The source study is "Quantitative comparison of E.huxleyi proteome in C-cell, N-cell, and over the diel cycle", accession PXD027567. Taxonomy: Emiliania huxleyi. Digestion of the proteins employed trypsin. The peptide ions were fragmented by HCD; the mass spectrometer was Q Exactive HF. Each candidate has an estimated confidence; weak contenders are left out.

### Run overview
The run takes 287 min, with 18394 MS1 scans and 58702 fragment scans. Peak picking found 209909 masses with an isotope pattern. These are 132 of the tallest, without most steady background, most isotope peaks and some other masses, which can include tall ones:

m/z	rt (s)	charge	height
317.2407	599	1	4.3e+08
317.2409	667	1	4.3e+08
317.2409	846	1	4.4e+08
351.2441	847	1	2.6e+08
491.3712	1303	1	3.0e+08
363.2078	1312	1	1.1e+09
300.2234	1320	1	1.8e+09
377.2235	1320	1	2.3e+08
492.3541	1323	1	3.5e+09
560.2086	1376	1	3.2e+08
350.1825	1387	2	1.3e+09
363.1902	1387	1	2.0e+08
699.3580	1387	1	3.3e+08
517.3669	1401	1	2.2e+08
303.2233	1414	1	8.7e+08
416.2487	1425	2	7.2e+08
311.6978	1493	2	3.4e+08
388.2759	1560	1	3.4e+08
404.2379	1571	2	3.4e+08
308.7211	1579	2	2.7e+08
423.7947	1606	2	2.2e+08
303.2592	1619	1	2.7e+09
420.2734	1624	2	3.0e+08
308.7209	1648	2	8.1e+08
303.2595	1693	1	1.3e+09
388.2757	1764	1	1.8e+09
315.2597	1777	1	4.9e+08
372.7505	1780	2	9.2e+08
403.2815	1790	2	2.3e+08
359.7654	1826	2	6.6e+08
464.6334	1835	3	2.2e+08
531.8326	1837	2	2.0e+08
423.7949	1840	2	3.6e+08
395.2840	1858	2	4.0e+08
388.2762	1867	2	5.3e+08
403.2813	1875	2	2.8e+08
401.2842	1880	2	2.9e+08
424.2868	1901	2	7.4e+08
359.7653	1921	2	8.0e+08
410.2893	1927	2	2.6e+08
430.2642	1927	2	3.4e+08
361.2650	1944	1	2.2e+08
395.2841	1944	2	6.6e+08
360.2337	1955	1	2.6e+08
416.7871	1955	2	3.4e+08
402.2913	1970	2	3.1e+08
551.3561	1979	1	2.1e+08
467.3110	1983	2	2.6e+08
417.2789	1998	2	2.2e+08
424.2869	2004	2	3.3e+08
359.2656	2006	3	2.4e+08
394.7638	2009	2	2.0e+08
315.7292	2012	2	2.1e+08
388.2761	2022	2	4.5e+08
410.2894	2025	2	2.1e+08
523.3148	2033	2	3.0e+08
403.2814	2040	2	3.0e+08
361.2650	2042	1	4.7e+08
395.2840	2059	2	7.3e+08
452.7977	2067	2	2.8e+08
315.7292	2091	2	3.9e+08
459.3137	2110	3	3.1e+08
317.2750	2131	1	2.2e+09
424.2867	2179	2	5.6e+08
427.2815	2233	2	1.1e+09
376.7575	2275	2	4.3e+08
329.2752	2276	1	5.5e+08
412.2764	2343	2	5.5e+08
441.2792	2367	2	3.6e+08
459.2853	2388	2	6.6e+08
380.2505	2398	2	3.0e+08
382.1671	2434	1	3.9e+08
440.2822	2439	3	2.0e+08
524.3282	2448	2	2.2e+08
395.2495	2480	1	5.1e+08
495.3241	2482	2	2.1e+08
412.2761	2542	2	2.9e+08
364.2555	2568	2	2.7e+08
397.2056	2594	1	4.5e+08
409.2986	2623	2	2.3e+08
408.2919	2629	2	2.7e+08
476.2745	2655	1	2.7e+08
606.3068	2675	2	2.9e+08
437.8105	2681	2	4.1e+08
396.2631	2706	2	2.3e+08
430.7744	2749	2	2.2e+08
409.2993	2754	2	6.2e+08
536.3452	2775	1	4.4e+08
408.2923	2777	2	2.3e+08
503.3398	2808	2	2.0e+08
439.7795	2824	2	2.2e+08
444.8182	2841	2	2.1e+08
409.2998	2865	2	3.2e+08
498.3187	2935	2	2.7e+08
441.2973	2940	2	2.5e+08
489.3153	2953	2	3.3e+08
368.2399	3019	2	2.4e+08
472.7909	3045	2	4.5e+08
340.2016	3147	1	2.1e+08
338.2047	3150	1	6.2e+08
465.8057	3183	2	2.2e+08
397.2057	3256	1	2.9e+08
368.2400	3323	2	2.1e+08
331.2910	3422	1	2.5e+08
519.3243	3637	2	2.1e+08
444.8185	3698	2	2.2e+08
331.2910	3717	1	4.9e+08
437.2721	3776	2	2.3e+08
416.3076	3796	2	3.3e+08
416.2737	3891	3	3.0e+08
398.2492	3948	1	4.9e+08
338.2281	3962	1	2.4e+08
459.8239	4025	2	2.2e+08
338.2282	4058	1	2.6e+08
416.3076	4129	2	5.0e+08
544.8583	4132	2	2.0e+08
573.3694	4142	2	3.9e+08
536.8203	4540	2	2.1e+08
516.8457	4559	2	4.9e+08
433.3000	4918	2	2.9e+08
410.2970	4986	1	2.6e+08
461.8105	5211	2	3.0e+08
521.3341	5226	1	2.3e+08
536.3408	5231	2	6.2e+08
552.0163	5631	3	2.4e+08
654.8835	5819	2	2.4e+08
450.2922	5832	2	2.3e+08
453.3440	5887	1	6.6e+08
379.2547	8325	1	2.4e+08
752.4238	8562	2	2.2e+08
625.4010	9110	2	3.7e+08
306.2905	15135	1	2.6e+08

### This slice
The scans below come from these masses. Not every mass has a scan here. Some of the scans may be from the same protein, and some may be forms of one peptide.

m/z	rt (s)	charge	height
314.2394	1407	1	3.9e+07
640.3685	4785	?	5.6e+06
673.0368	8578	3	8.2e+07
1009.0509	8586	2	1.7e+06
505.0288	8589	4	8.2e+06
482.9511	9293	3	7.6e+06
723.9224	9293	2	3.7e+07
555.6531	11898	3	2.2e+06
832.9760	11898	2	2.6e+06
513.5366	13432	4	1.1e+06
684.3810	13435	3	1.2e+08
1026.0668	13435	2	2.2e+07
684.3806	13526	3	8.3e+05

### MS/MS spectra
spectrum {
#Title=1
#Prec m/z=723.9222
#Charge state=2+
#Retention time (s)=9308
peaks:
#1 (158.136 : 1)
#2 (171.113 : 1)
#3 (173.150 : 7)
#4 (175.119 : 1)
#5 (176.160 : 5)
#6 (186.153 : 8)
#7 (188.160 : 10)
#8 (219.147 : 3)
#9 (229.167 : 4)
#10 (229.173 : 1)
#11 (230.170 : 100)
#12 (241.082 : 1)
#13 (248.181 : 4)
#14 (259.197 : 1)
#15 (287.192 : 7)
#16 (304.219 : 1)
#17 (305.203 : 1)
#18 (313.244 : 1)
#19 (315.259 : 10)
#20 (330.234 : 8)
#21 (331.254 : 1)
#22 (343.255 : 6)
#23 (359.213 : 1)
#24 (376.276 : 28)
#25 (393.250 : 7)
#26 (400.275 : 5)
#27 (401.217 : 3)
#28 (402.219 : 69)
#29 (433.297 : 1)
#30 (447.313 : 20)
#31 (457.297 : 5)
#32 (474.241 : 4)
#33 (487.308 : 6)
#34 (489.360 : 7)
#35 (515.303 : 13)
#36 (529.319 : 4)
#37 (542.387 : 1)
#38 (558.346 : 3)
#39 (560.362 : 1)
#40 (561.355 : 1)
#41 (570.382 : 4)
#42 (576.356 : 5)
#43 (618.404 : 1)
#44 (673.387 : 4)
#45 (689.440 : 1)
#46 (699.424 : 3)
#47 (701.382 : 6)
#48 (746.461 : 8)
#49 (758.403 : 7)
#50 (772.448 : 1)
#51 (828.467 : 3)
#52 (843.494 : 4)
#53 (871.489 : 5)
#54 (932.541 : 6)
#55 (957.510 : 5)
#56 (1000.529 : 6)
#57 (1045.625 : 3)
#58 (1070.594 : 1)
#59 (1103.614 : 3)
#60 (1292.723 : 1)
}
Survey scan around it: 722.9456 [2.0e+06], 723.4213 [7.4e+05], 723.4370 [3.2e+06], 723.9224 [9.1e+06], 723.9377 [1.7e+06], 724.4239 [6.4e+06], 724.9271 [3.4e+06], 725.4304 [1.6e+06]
Interpretation: [TMT6plex]-GDIWGIEAK[TMT6plex] (0.99)
Source protein: Uncharacterized protein (EMIHUDRAFT_470138, R1CA24)
Fragment ions:
230.170 whole tag
402.219 b2
376.276 y1
447.313 y2
515.303 b3
746.461 y5
758.403 b5
287.192 b1
487.308 a3
932.541 y6
701.382 b4
1000.529 b7
576.356 y3
871.489 b6
673.387 a4
843.494 a6
1045.625 y7
558.346 y3-H2O
689.440 y4
259.197 a1
171.113 internal GI

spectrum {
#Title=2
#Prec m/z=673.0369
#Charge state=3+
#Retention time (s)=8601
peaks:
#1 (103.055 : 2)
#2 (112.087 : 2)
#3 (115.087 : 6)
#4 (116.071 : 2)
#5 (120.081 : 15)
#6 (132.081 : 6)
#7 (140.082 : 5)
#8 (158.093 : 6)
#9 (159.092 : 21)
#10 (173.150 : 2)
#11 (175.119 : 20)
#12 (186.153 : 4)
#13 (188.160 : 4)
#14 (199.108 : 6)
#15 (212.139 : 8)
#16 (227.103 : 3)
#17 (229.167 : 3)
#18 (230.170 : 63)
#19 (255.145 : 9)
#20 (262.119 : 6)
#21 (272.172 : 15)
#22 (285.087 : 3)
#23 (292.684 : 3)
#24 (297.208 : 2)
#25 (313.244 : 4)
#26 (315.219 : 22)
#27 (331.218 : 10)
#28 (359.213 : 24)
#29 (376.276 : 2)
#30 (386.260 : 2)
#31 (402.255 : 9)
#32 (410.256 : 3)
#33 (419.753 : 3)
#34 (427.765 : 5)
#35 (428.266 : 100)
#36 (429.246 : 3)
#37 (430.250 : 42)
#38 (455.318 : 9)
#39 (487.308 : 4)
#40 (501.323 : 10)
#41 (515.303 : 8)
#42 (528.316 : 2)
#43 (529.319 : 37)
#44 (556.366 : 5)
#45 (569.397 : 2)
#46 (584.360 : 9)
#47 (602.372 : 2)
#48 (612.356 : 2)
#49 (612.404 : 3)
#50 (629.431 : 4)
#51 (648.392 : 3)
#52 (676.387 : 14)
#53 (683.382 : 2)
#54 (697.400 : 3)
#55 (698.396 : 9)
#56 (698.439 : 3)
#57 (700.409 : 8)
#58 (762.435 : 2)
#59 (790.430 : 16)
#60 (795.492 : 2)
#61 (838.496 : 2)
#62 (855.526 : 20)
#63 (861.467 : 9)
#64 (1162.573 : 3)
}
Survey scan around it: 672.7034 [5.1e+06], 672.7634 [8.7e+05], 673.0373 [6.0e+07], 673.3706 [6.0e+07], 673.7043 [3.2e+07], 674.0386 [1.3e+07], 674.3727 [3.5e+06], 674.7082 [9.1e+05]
Interpretation: [TMT6plex]-EAVFNAWDPEK[TMT6plex]PR (0.99)
Source protein: Uncharacterized protein (EMIHUDRAFT_470138, R1CA24)
Fragment ions:
428.266 y5 2+
230.170 whole tag
430.250 b2
529.319 b3
359.213 b1
315.219 y3 2+
159.092 imm W
855.526 y5
175.119 y1
790.430 b5
272.172 y2
120.081 imm F
676.387 b4
501.323 a3
331.218 a1
255.145 y2-NH3
861.467 b6
455.318 internal K[TMT6plex]P
584.360 internal PEK[TMT6plex]
402.255 a2
262.119 internal FN
199.108 internal PE-CO
158.093 y1-NH3
629.431 y3
487.308 internal EK[TMT6plex]
612.404 y3-NH3
419.753 y5-NH3 2+
227.103 internal PE
648.392 a4
1162.573 b8
112.087 imm R-NH3
762.435 a5
838.496 y5-NH3

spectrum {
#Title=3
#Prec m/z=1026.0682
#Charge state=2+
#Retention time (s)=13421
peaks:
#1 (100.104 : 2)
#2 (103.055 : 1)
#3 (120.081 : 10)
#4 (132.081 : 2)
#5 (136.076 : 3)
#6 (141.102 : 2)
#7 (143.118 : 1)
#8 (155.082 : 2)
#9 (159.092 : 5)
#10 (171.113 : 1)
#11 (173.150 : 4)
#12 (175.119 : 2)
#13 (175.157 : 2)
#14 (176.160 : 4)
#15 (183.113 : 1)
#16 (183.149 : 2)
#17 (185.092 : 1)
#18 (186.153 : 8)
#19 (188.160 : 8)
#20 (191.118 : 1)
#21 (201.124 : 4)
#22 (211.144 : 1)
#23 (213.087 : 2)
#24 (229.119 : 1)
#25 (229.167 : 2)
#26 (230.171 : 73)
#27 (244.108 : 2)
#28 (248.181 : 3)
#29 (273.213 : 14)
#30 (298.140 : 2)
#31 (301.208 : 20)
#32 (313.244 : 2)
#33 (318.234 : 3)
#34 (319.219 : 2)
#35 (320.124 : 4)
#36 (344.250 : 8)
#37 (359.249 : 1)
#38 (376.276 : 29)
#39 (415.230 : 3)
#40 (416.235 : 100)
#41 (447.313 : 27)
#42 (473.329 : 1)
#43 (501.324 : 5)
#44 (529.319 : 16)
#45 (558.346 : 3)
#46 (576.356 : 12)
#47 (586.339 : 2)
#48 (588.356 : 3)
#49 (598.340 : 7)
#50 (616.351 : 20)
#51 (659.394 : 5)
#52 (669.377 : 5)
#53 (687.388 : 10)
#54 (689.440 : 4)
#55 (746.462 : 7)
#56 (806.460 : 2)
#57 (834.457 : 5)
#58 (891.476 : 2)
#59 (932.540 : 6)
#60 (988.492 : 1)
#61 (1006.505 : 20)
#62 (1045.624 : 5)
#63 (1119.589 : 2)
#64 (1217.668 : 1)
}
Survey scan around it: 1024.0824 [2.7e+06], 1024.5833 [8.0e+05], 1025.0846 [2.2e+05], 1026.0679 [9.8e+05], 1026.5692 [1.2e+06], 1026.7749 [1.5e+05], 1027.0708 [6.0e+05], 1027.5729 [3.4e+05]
Relative to scan 1, this peptide measures about 604.29 Da heavier. The peaks in common include scan 1's y1, y2, y3, y4, y5, y6 and y7. Shifted by that mass: scan 1's b1 to 891.476 (b7 here), b2 to 1006.505 (b8 here), b3 to 1119.589 (b9 here).
Interpretation: [TMT6plex]-ADISAFGDIWGIEAK[TMT6plex] (0.99)
Source protein: Uncharacterized protein (EMIHUDRAFT_470138, R1CA24)
Fragment ions:
416.235 b2
230.171 whole tag
376.276 y1
447.313 y2
616.351 b4
1006.505 b8
301.208 b1
529.319 b3
273.213 a1
576.356 y3
687.388 b5
120.081 imm F
746.462 y5
598.340 b4-H2O
932.540 y6
159.092 imm W
1045.624 y7
501.324 a3
659.394 a5
834.457 b6
669.377 b5-H2O
689.440 y4
320.124 internal FGD
201.124 internal IS
588.356 a4
558.346 y3-H2O
1119.589 b9
244.108 internal WG
891.476 b7
806.460 a6
143.118 internal GI-CO
229.119 internal DI
359.249 y1-NH3
1217.668 y9
171.113 internal GI
183.113 internal IS-H2O
988.492 b8-H2O

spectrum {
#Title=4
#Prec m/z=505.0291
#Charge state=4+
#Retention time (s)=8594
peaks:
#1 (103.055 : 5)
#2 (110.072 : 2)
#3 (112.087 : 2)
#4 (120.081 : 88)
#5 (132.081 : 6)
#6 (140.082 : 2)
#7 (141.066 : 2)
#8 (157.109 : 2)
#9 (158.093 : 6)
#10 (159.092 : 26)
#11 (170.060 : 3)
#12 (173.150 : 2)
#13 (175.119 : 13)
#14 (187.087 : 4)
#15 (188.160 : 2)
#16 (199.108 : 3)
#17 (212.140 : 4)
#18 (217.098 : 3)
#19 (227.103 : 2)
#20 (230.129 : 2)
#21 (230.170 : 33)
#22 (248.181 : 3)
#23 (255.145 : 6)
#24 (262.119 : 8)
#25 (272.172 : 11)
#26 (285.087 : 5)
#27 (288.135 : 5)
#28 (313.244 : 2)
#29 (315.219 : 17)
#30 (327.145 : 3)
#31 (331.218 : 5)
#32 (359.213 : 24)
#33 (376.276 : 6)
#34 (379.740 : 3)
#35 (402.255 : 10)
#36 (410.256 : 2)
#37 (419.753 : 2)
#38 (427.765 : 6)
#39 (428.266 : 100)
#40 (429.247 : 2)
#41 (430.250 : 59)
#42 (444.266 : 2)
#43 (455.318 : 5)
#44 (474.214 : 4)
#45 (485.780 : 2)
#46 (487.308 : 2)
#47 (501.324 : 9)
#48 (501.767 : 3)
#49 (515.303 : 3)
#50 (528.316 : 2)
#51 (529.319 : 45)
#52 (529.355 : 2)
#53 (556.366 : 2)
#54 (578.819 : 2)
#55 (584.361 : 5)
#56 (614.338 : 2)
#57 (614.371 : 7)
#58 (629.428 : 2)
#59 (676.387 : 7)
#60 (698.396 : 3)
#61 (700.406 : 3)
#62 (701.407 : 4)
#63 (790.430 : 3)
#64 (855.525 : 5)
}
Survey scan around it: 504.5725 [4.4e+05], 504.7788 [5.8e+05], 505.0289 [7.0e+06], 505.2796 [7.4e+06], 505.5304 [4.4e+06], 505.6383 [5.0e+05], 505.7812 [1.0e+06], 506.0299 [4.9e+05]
Same neutral mass as scan 2, in a different charge state and at about the same time. Recurring here: scan 2's b4, b5, y1, y2, y3, y3 2+, y5 and y5 2+.
Interpretation: [TMT6plex]-EAVFNAWDPEK[TMT6plex]PR (0.99)
Source protein: Uncharacterized protein (EMIHUDRAFT_470138, R1CA24)
Fragment ions:
428.266 y5 2+
120.081 imm F
430.250 b2
529.319 b3
230.170 whole tag
159.092 imm W
359.213 b1
315.219 y3 2+
175.119 y1
272.172 y2
402.255 a2
501.324 a3
262.119 internal FN
676.387 b4
158.093 y1-NH3
255.145 y2-NH3
584.361 internal PEK[TMT6plex]
331.218 a1
855.525 y5
455.318 internal K[TMT6plex]P
199.108 internal PE-CO
790.430 b5
379.740 y4 2+
419.753 y5-NH3 2+
578.819 y7 2+
227.103 internal PE
487.308 internal EK[TMT6plex]
629.428 y3
614.338 y8 2+
485.780 y6 2+
112.087 imm R-NH3
157.109 y1-H2O

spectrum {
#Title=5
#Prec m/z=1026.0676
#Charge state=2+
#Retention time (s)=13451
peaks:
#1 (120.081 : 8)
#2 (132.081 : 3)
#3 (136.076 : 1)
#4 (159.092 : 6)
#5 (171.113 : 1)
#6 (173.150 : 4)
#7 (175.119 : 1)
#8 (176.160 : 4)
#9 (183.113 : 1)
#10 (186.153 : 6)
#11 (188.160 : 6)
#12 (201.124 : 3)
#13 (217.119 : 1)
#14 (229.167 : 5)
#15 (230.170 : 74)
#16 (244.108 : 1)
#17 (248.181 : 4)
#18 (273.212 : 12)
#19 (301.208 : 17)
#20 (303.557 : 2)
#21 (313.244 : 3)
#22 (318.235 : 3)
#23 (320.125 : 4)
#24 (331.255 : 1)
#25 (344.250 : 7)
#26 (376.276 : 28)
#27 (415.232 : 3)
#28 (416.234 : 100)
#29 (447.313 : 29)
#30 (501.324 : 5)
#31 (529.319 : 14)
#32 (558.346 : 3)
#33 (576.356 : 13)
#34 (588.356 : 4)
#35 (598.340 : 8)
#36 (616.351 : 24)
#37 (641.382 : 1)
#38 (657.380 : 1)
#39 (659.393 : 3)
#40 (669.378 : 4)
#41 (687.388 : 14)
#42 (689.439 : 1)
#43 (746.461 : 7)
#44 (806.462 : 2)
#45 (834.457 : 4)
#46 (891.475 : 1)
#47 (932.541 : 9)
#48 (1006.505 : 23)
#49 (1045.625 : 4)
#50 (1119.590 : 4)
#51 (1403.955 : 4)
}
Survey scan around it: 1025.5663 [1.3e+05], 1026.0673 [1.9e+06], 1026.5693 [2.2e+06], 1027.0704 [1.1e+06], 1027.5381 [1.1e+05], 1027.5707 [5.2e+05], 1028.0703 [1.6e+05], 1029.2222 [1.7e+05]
The same precursor as scan 3. Recurring here: scan 3's b9, y1, y2, y3, y4, y5, y6 and y7.
Interpretation: [TMT6plex]-ADISAFGDIWGIEAK[TMT6plex] (0.99)
Source protein: Uncharacterized protein (EMIHUDRAFT_470138, R1CA24)
Fragment ions:
416.234 b2
230.170 whole tag
447.313 y2
376.276 y1
616.351 b4
1006.505 b8
301.208 b1
687.388 b5
529.319 b3
576.356 y3
273.212 a1
932.541 y6
598.340 b4-H2O
120.081 imm F
746.461 y5
159.092 imm W
501.324 a3
1045.625 y7
669.378 b5-H2O
588.356 a4
320.125 internal FGD
834.457 b6
1119.590 b9
558.346 y3-H2O
201.124 internal IS
659.393 a5
806.462 a6
171.113 internal GI
689.439 y4
891.475 b7
183.113 internal IS-H2O
244.108 internal WG

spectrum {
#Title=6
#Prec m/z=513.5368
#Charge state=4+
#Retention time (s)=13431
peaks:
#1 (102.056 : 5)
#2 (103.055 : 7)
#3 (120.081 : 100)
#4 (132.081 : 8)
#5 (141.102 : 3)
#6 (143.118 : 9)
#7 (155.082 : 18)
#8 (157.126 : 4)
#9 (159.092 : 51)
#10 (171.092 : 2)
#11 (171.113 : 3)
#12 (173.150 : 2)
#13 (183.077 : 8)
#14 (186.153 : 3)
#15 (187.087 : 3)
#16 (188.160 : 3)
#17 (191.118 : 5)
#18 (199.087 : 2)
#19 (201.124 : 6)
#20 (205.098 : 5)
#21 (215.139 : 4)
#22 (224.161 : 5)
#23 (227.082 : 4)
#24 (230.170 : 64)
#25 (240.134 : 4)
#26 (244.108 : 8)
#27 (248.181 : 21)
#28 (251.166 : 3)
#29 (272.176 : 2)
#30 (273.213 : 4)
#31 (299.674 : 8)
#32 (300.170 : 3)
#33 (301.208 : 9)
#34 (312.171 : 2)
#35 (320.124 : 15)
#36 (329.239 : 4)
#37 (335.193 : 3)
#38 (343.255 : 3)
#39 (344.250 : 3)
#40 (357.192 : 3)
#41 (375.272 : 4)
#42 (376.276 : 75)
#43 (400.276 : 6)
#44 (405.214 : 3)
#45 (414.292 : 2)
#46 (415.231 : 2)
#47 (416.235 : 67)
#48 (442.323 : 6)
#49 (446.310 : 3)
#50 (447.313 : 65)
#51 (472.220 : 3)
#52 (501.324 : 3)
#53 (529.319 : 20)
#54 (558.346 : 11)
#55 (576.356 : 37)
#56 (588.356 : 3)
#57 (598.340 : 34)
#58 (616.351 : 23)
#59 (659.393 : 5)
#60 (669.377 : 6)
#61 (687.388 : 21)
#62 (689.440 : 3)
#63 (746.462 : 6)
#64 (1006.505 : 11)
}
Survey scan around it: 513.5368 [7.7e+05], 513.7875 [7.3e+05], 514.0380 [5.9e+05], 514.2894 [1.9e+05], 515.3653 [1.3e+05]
The same neutral mass as scan 5, in a different charge state and at about the same time. The peaks in common include scan 5's b4, b5, b8, y1, y2, y3, y4 and y5.
Interpretation: [TMT6plex]-ADISAFGDIWGIEAK[TMT6plex] (0.99)
Source protein: Uncharacterized protein (EMIHUDRAFT_470138, R1CA24)
Fragment ions:
120.081 imm F
376.276 y1
416.235 b2
447.313 y2
230.170 whole tag
159.092 imm W
576.356 y3
598.340 b4-H2O
616.351 b4
687.388 b5
529.319 b3
320.124 internal FGD
1006.505 b8
558.346 y3-H2O
143.118 internal GI-CO
301.208 b1
244.108 internal WG
669.377 b5-H2O
746.462 y5
201.124 internal IS
659.393 a5
102.056 imm E
205.098 internal FG
224.161 y2 2+
273.213 a1
300.170 internal IW
357.192 internal IWG
588.356 a4
472.220 internal GDIW
171.113 internal GI
689.440 y4
501.324 a3
272.176 internal IW-CO

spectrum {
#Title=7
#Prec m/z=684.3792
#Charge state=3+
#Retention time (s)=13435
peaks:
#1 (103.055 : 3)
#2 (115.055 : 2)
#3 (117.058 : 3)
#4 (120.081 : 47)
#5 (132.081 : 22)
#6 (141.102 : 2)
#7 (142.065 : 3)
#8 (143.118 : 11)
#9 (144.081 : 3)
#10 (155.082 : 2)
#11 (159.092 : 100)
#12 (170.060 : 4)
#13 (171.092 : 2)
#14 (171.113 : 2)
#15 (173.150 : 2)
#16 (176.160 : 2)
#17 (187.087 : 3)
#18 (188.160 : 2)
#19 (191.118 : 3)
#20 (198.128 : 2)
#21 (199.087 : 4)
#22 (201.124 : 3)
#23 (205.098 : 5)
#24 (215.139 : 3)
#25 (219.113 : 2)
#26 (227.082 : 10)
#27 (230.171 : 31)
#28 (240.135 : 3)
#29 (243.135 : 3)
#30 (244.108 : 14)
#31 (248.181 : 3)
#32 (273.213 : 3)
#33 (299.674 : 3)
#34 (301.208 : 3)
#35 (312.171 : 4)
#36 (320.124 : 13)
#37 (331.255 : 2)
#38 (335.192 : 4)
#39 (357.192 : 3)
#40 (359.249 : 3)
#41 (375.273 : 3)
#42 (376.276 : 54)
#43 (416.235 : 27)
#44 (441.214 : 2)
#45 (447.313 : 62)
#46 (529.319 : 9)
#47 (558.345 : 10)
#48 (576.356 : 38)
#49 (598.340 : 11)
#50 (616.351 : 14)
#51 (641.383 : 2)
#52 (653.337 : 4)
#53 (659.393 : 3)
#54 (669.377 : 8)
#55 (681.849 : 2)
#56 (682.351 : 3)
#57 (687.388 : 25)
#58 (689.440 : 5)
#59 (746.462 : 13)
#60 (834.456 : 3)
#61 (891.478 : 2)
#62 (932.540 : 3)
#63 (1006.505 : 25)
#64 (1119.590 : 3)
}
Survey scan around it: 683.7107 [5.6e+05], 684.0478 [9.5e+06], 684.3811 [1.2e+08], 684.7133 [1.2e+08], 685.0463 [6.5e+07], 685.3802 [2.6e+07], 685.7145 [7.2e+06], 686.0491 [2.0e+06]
Same neutral mass as scan 6, in a different charge state and at about the same time. Recurring here: scan 6's b4, b5, b8, y1, y2, y3, y4 and y5.
Interpretation: [TMT6plex]-ADISAFGDIWGIEAK[TMT6plex] (0.99)
Source protein: Uncharacterized protein (EMIHUDRAFT_470138, R1CA24)
Fragment ions:
159.092 imm W
447.313 y2
376.276 y1
120.081 imm F
576.356 y3
230.171 whole tag
416.235 b2
1006.505 b8
687.388 b5
616.351 b4
244.108 internal WG
320.124 internal FGD
746.462 y5
143.118 internal GI-CO
598.340 b4-H2O
558.345 y3-H2O
529.319 b3
669.377 b5-H2O
205.098 internal FG
689.440 y4
834.456 b6
359.249 y1-NH3
301.208 b1
273.213 a1
659.393 a5
201.124 internal IS
191.118 internal AF-CO
215.139 internal IE-CO
1119.590 b9
243.135 internal IE
932.540 y6
357.192 internal IWG
891.478 b7
171.113 internal GI
219.113 internal AF

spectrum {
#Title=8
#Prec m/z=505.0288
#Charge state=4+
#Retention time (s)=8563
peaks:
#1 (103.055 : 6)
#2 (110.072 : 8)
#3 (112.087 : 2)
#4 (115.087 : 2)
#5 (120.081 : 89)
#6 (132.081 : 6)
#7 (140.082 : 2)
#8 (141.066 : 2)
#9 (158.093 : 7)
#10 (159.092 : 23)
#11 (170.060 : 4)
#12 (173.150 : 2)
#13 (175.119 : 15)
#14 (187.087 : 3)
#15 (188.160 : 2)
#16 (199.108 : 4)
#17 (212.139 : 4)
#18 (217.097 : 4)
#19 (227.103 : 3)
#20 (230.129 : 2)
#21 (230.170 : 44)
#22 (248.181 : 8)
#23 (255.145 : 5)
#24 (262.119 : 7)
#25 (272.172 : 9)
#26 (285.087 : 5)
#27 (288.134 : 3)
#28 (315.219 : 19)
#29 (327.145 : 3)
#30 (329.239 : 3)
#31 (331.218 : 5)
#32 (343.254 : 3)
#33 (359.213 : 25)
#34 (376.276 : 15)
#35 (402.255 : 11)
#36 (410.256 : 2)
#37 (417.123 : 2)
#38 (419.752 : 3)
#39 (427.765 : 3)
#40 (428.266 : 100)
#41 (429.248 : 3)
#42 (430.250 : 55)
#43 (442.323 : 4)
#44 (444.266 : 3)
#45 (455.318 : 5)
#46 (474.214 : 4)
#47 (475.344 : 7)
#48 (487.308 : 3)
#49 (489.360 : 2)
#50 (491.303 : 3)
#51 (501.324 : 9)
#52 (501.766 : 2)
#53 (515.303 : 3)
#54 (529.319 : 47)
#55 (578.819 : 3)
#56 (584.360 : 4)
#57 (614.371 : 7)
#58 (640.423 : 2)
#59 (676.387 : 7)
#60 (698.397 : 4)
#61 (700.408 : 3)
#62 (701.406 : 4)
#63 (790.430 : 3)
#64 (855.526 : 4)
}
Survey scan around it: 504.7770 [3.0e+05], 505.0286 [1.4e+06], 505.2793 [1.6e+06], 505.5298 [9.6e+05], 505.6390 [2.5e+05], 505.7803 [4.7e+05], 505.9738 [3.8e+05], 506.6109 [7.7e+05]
The same precursor as scan 4. Recurring here: that scan's b4, b5, y1, y2, y3 2+, y5, y5 2+ and y7 2+.
Interpretation: [TMT6plex]-EAVFNAWDPEK[TMT6plex]PR (0.99)
Source protein: Uncharacterized protein (EMIHUDRAFT_470138, R1CA24)
Fragment ions:
428.266 y5 2+
120.081 imm F
430.250 b2
529.319 b3
230.170 whole tag
359.213 b1
159.092 imm W
315.219 y3 2+
175.119 y1
402.255 a2
501.324 a3
272.172 y2
262.119 internal FN
158.093 y1-NH3
676.387 b4
331.218 a1
255.145 y2-NH3
455.318 internal K[TMT6plex]P
584.360 internal PEK[TMT6plex]
855.526 y5
199.108 internal PE-CO
487.308 internal EK[TMT6plex]
419.752 y5-NH3 2+
790.430 b5
578.819 y7 2+
227.103 internal PE
112.087 imm R-NH3

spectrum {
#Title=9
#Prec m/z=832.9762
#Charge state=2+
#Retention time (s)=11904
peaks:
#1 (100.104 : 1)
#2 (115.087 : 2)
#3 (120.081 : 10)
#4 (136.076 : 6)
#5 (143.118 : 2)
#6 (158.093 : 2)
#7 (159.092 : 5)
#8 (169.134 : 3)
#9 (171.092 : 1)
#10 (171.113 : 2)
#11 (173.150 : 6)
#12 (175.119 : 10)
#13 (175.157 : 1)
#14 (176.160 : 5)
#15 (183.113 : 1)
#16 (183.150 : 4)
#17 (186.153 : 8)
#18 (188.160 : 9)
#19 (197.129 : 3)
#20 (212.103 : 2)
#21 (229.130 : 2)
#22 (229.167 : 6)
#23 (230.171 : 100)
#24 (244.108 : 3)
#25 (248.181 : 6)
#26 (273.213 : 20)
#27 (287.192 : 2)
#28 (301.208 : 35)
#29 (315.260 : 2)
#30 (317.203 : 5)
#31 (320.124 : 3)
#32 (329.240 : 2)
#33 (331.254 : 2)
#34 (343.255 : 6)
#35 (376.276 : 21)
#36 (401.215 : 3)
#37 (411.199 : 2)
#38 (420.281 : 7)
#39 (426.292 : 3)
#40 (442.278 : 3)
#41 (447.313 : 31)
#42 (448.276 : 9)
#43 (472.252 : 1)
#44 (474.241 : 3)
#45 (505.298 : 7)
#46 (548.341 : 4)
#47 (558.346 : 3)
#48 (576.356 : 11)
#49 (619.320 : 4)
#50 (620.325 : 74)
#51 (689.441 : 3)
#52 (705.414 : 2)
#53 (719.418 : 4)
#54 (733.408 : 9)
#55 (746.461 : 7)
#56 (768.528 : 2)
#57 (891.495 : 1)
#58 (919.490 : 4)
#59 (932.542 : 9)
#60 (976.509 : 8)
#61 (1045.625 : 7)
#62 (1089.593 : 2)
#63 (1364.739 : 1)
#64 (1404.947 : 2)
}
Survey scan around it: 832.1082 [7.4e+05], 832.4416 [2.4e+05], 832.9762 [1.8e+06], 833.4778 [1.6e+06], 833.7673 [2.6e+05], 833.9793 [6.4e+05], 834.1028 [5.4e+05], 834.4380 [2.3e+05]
Compared with scan 1, this peptide measures about 218.11 Da heavier. Shared peaks include that scan's y1, y2, y3, y4, y5, y6 and y7. Shifted by that mass: that scan's b1 to 505.298 (b3 here), b2 to 620.325 (b4 here), b3 to 733.408 (b5 here), b4 to 919.490 (b6 here), b5 to 976.509 (b7 here).
Interpretation: [TMT6plex]-AFGDIWGIEAK[TMT6plex] (0.99)
Source protein: Uncharacterized protein (EMIHUDRAFT_470138, R1CA24)
Fragment ions:
230.171 whole tag
620.325 b4
301.208 b1
447.313 y2
376.276 y1
273.213 a1
576.356 y3
120.081 imm F
932.542 y6
733.408 b5
448.276 b2
976.509 b7
746.461 y5
505.298 b3
420.281 a2
1045.625 y7
159.092 imm W
919.490 b6
689.441 y4
558.346 y3-H2O
320.124 internal FGD
244.108 internal WG
1089.593 b8
143.118 internal GI-CO
705.414 a5
171.113 internal GI
891.495 a6
1364.739 y10

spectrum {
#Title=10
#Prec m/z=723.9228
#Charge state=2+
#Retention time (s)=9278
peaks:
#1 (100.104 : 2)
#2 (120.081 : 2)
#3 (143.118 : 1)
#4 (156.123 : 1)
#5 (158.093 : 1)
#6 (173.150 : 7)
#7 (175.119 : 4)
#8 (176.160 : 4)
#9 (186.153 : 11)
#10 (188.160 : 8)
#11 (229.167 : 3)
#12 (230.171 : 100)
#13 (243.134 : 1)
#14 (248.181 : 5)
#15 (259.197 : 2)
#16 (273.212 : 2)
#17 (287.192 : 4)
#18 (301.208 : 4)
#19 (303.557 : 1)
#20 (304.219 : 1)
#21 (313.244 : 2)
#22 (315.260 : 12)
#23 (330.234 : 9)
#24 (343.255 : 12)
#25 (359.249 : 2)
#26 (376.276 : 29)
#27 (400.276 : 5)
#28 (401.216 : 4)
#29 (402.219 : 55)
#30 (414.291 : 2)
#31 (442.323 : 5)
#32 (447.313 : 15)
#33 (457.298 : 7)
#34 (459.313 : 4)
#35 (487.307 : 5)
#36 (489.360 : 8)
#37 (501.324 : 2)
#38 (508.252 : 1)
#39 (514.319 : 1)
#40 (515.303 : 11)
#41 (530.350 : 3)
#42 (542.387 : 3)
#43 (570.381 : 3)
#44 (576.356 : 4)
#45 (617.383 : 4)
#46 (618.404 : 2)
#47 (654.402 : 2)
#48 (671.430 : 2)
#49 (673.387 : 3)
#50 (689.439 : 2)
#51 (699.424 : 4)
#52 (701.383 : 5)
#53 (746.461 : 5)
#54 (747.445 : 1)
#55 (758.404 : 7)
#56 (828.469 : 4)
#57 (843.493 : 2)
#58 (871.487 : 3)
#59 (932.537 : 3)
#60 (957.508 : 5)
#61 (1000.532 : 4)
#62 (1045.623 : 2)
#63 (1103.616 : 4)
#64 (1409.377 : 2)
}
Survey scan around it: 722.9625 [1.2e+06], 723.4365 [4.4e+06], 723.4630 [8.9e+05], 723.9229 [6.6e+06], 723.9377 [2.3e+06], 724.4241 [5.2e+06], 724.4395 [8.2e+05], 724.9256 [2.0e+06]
The same precursor as scan 1. Shared peaks include that scan's b7, y1, y2, y3, y4, y5, y6 and y7.
Interpretation: [TMT6plex]-GDIWGIEAK[TMT6plex] (0.99)
Source protein: Uncharacterized protein (EMIHUDRAFT_470138, R1CA24)
Fragment ions:
230.171 whole tag
402.219 b2
376.276 y1
447.313 y2
515.303 b3
758.404 b5
746.461 y5
487.307 a3
701.383 b4
576.356 y3
287.192 b1
1000.532 b7
673.387 a4
932.537 y6
871.487 b6
843.493 a6
1045.623 y7
359.249 y1-NH3
689.439 y4
259.197 a1
671.430 y4-H2O

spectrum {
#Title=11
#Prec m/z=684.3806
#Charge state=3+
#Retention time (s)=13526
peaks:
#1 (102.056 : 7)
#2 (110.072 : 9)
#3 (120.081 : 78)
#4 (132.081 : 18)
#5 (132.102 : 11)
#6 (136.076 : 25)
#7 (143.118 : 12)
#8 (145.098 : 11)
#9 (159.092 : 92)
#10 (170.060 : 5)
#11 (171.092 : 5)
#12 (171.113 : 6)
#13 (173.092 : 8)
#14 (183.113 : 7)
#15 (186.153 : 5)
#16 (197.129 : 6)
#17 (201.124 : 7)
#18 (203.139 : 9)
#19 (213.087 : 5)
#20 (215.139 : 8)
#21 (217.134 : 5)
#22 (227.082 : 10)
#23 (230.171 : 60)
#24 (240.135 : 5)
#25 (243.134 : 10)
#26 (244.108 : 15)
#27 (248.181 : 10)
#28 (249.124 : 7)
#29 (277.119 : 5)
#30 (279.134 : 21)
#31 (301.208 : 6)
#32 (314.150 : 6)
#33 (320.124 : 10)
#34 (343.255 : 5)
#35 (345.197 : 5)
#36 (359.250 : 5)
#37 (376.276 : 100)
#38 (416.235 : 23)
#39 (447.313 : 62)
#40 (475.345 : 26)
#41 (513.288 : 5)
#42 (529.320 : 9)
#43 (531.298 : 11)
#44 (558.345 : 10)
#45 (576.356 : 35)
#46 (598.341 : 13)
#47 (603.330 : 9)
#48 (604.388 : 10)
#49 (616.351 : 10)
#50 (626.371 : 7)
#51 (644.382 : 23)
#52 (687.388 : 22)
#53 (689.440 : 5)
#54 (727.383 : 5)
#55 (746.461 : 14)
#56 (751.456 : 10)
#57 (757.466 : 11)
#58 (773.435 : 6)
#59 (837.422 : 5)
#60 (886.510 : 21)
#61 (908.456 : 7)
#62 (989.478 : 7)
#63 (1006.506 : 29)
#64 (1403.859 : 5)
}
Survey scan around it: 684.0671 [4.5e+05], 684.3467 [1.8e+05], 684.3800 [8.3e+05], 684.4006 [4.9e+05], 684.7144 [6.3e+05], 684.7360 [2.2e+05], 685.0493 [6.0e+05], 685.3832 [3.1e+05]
Same neutral mass as scan 5, in a different charge state. The peaks in common include scan 5's b4, b5, b8, y1, y2, y3, y4 and y5.
Interpretation: [TMT6plex]-ADISAFGDIWGIEAK[TMT6plex] (0.99)
Source protein: Uncharacterized protein (EMIHUDRAFT_470138, R1CA24)
Fragment ions:
376.276 y1
159.092 imm W
120.081 imm F
447.313 y2
230.171 whole tag
576.356 y3
1006.506 b8
416.235 b2
687.388 b5
244.108 internal WG
746.461 y5
598.341 b4-H2O
143.118 internal GI-CO
616.351 b4
320.124 internal FGD
558.345 y3-H2O
243.134 internal IE
529.320 b3
215.139 internal IE-CO
201.124 internal IS
102.056 imm E
183.113 internal IS-H2O
301.208 b1
171.113 internal GI
689.440 y4
359.250 y1-NH3

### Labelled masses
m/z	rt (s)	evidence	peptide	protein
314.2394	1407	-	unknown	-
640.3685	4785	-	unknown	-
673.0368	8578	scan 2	[TMT6plex]-EAVFNAWDPEK[TMT6plex]PR	Uncharacterized protein (R1CA24)
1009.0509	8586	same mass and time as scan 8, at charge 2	[TMT6plex]-EAVFNAWDPEK[TMT6plex]PR	Uncharacterized protein (R1CA24)
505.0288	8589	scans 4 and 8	[TMT6plex]-EAVFNAWDPEK[TMT6plex]PR	Uncharacterized protein (R1CA24)
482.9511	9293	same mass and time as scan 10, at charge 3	[TMT6plex]-GDIWGIEAK[TMT6plex]	Uncharacterized protein (R1CA24)
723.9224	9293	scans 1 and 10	[TMT6plex]-GDIWGIEAK[TMT6plex]	Uncharacterized protein (R1CA24)
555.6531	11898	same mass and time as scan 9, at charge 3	[TMT6plex]-AFGDIWGIEAK[TMT6plex]	Uncharacterized protein (R1CA24)
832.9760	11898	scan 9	[TMT6plex]-AFGDIWGIEAK[TMT6plex]	Uncharacterized protein (R1CA24)
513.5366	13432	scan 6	[TMT6plex]-ADISAFGDIWGIEAK[TMT6plex]	Uncharacterized protein (R1CA24)
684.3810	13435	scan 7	[TMT6plex]-ADISAFGDIWGIEAK[TMT6plex]	Uncharacterized protein (R1CA24)
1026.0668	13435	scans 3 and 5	[TMT6plex]-ADISAFGDIWGIEAK[TMT6plex]	Uncharacterized protein (R1CA24)
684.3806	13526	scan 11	[TMT6plex]-ADISAFGDIWGIEAK[TMT6plex]	Uncharacterized protein (R1CA24)

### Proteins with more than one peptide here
- Scans 1, 2, 3, 4, 5, 6, 7, 8, 9, 10 and 11: 4 peptides of Uncharacterized protein (EMIHUDRAFT_470138, R1CA24). These scans cover residues 29-56 of its 136 residues.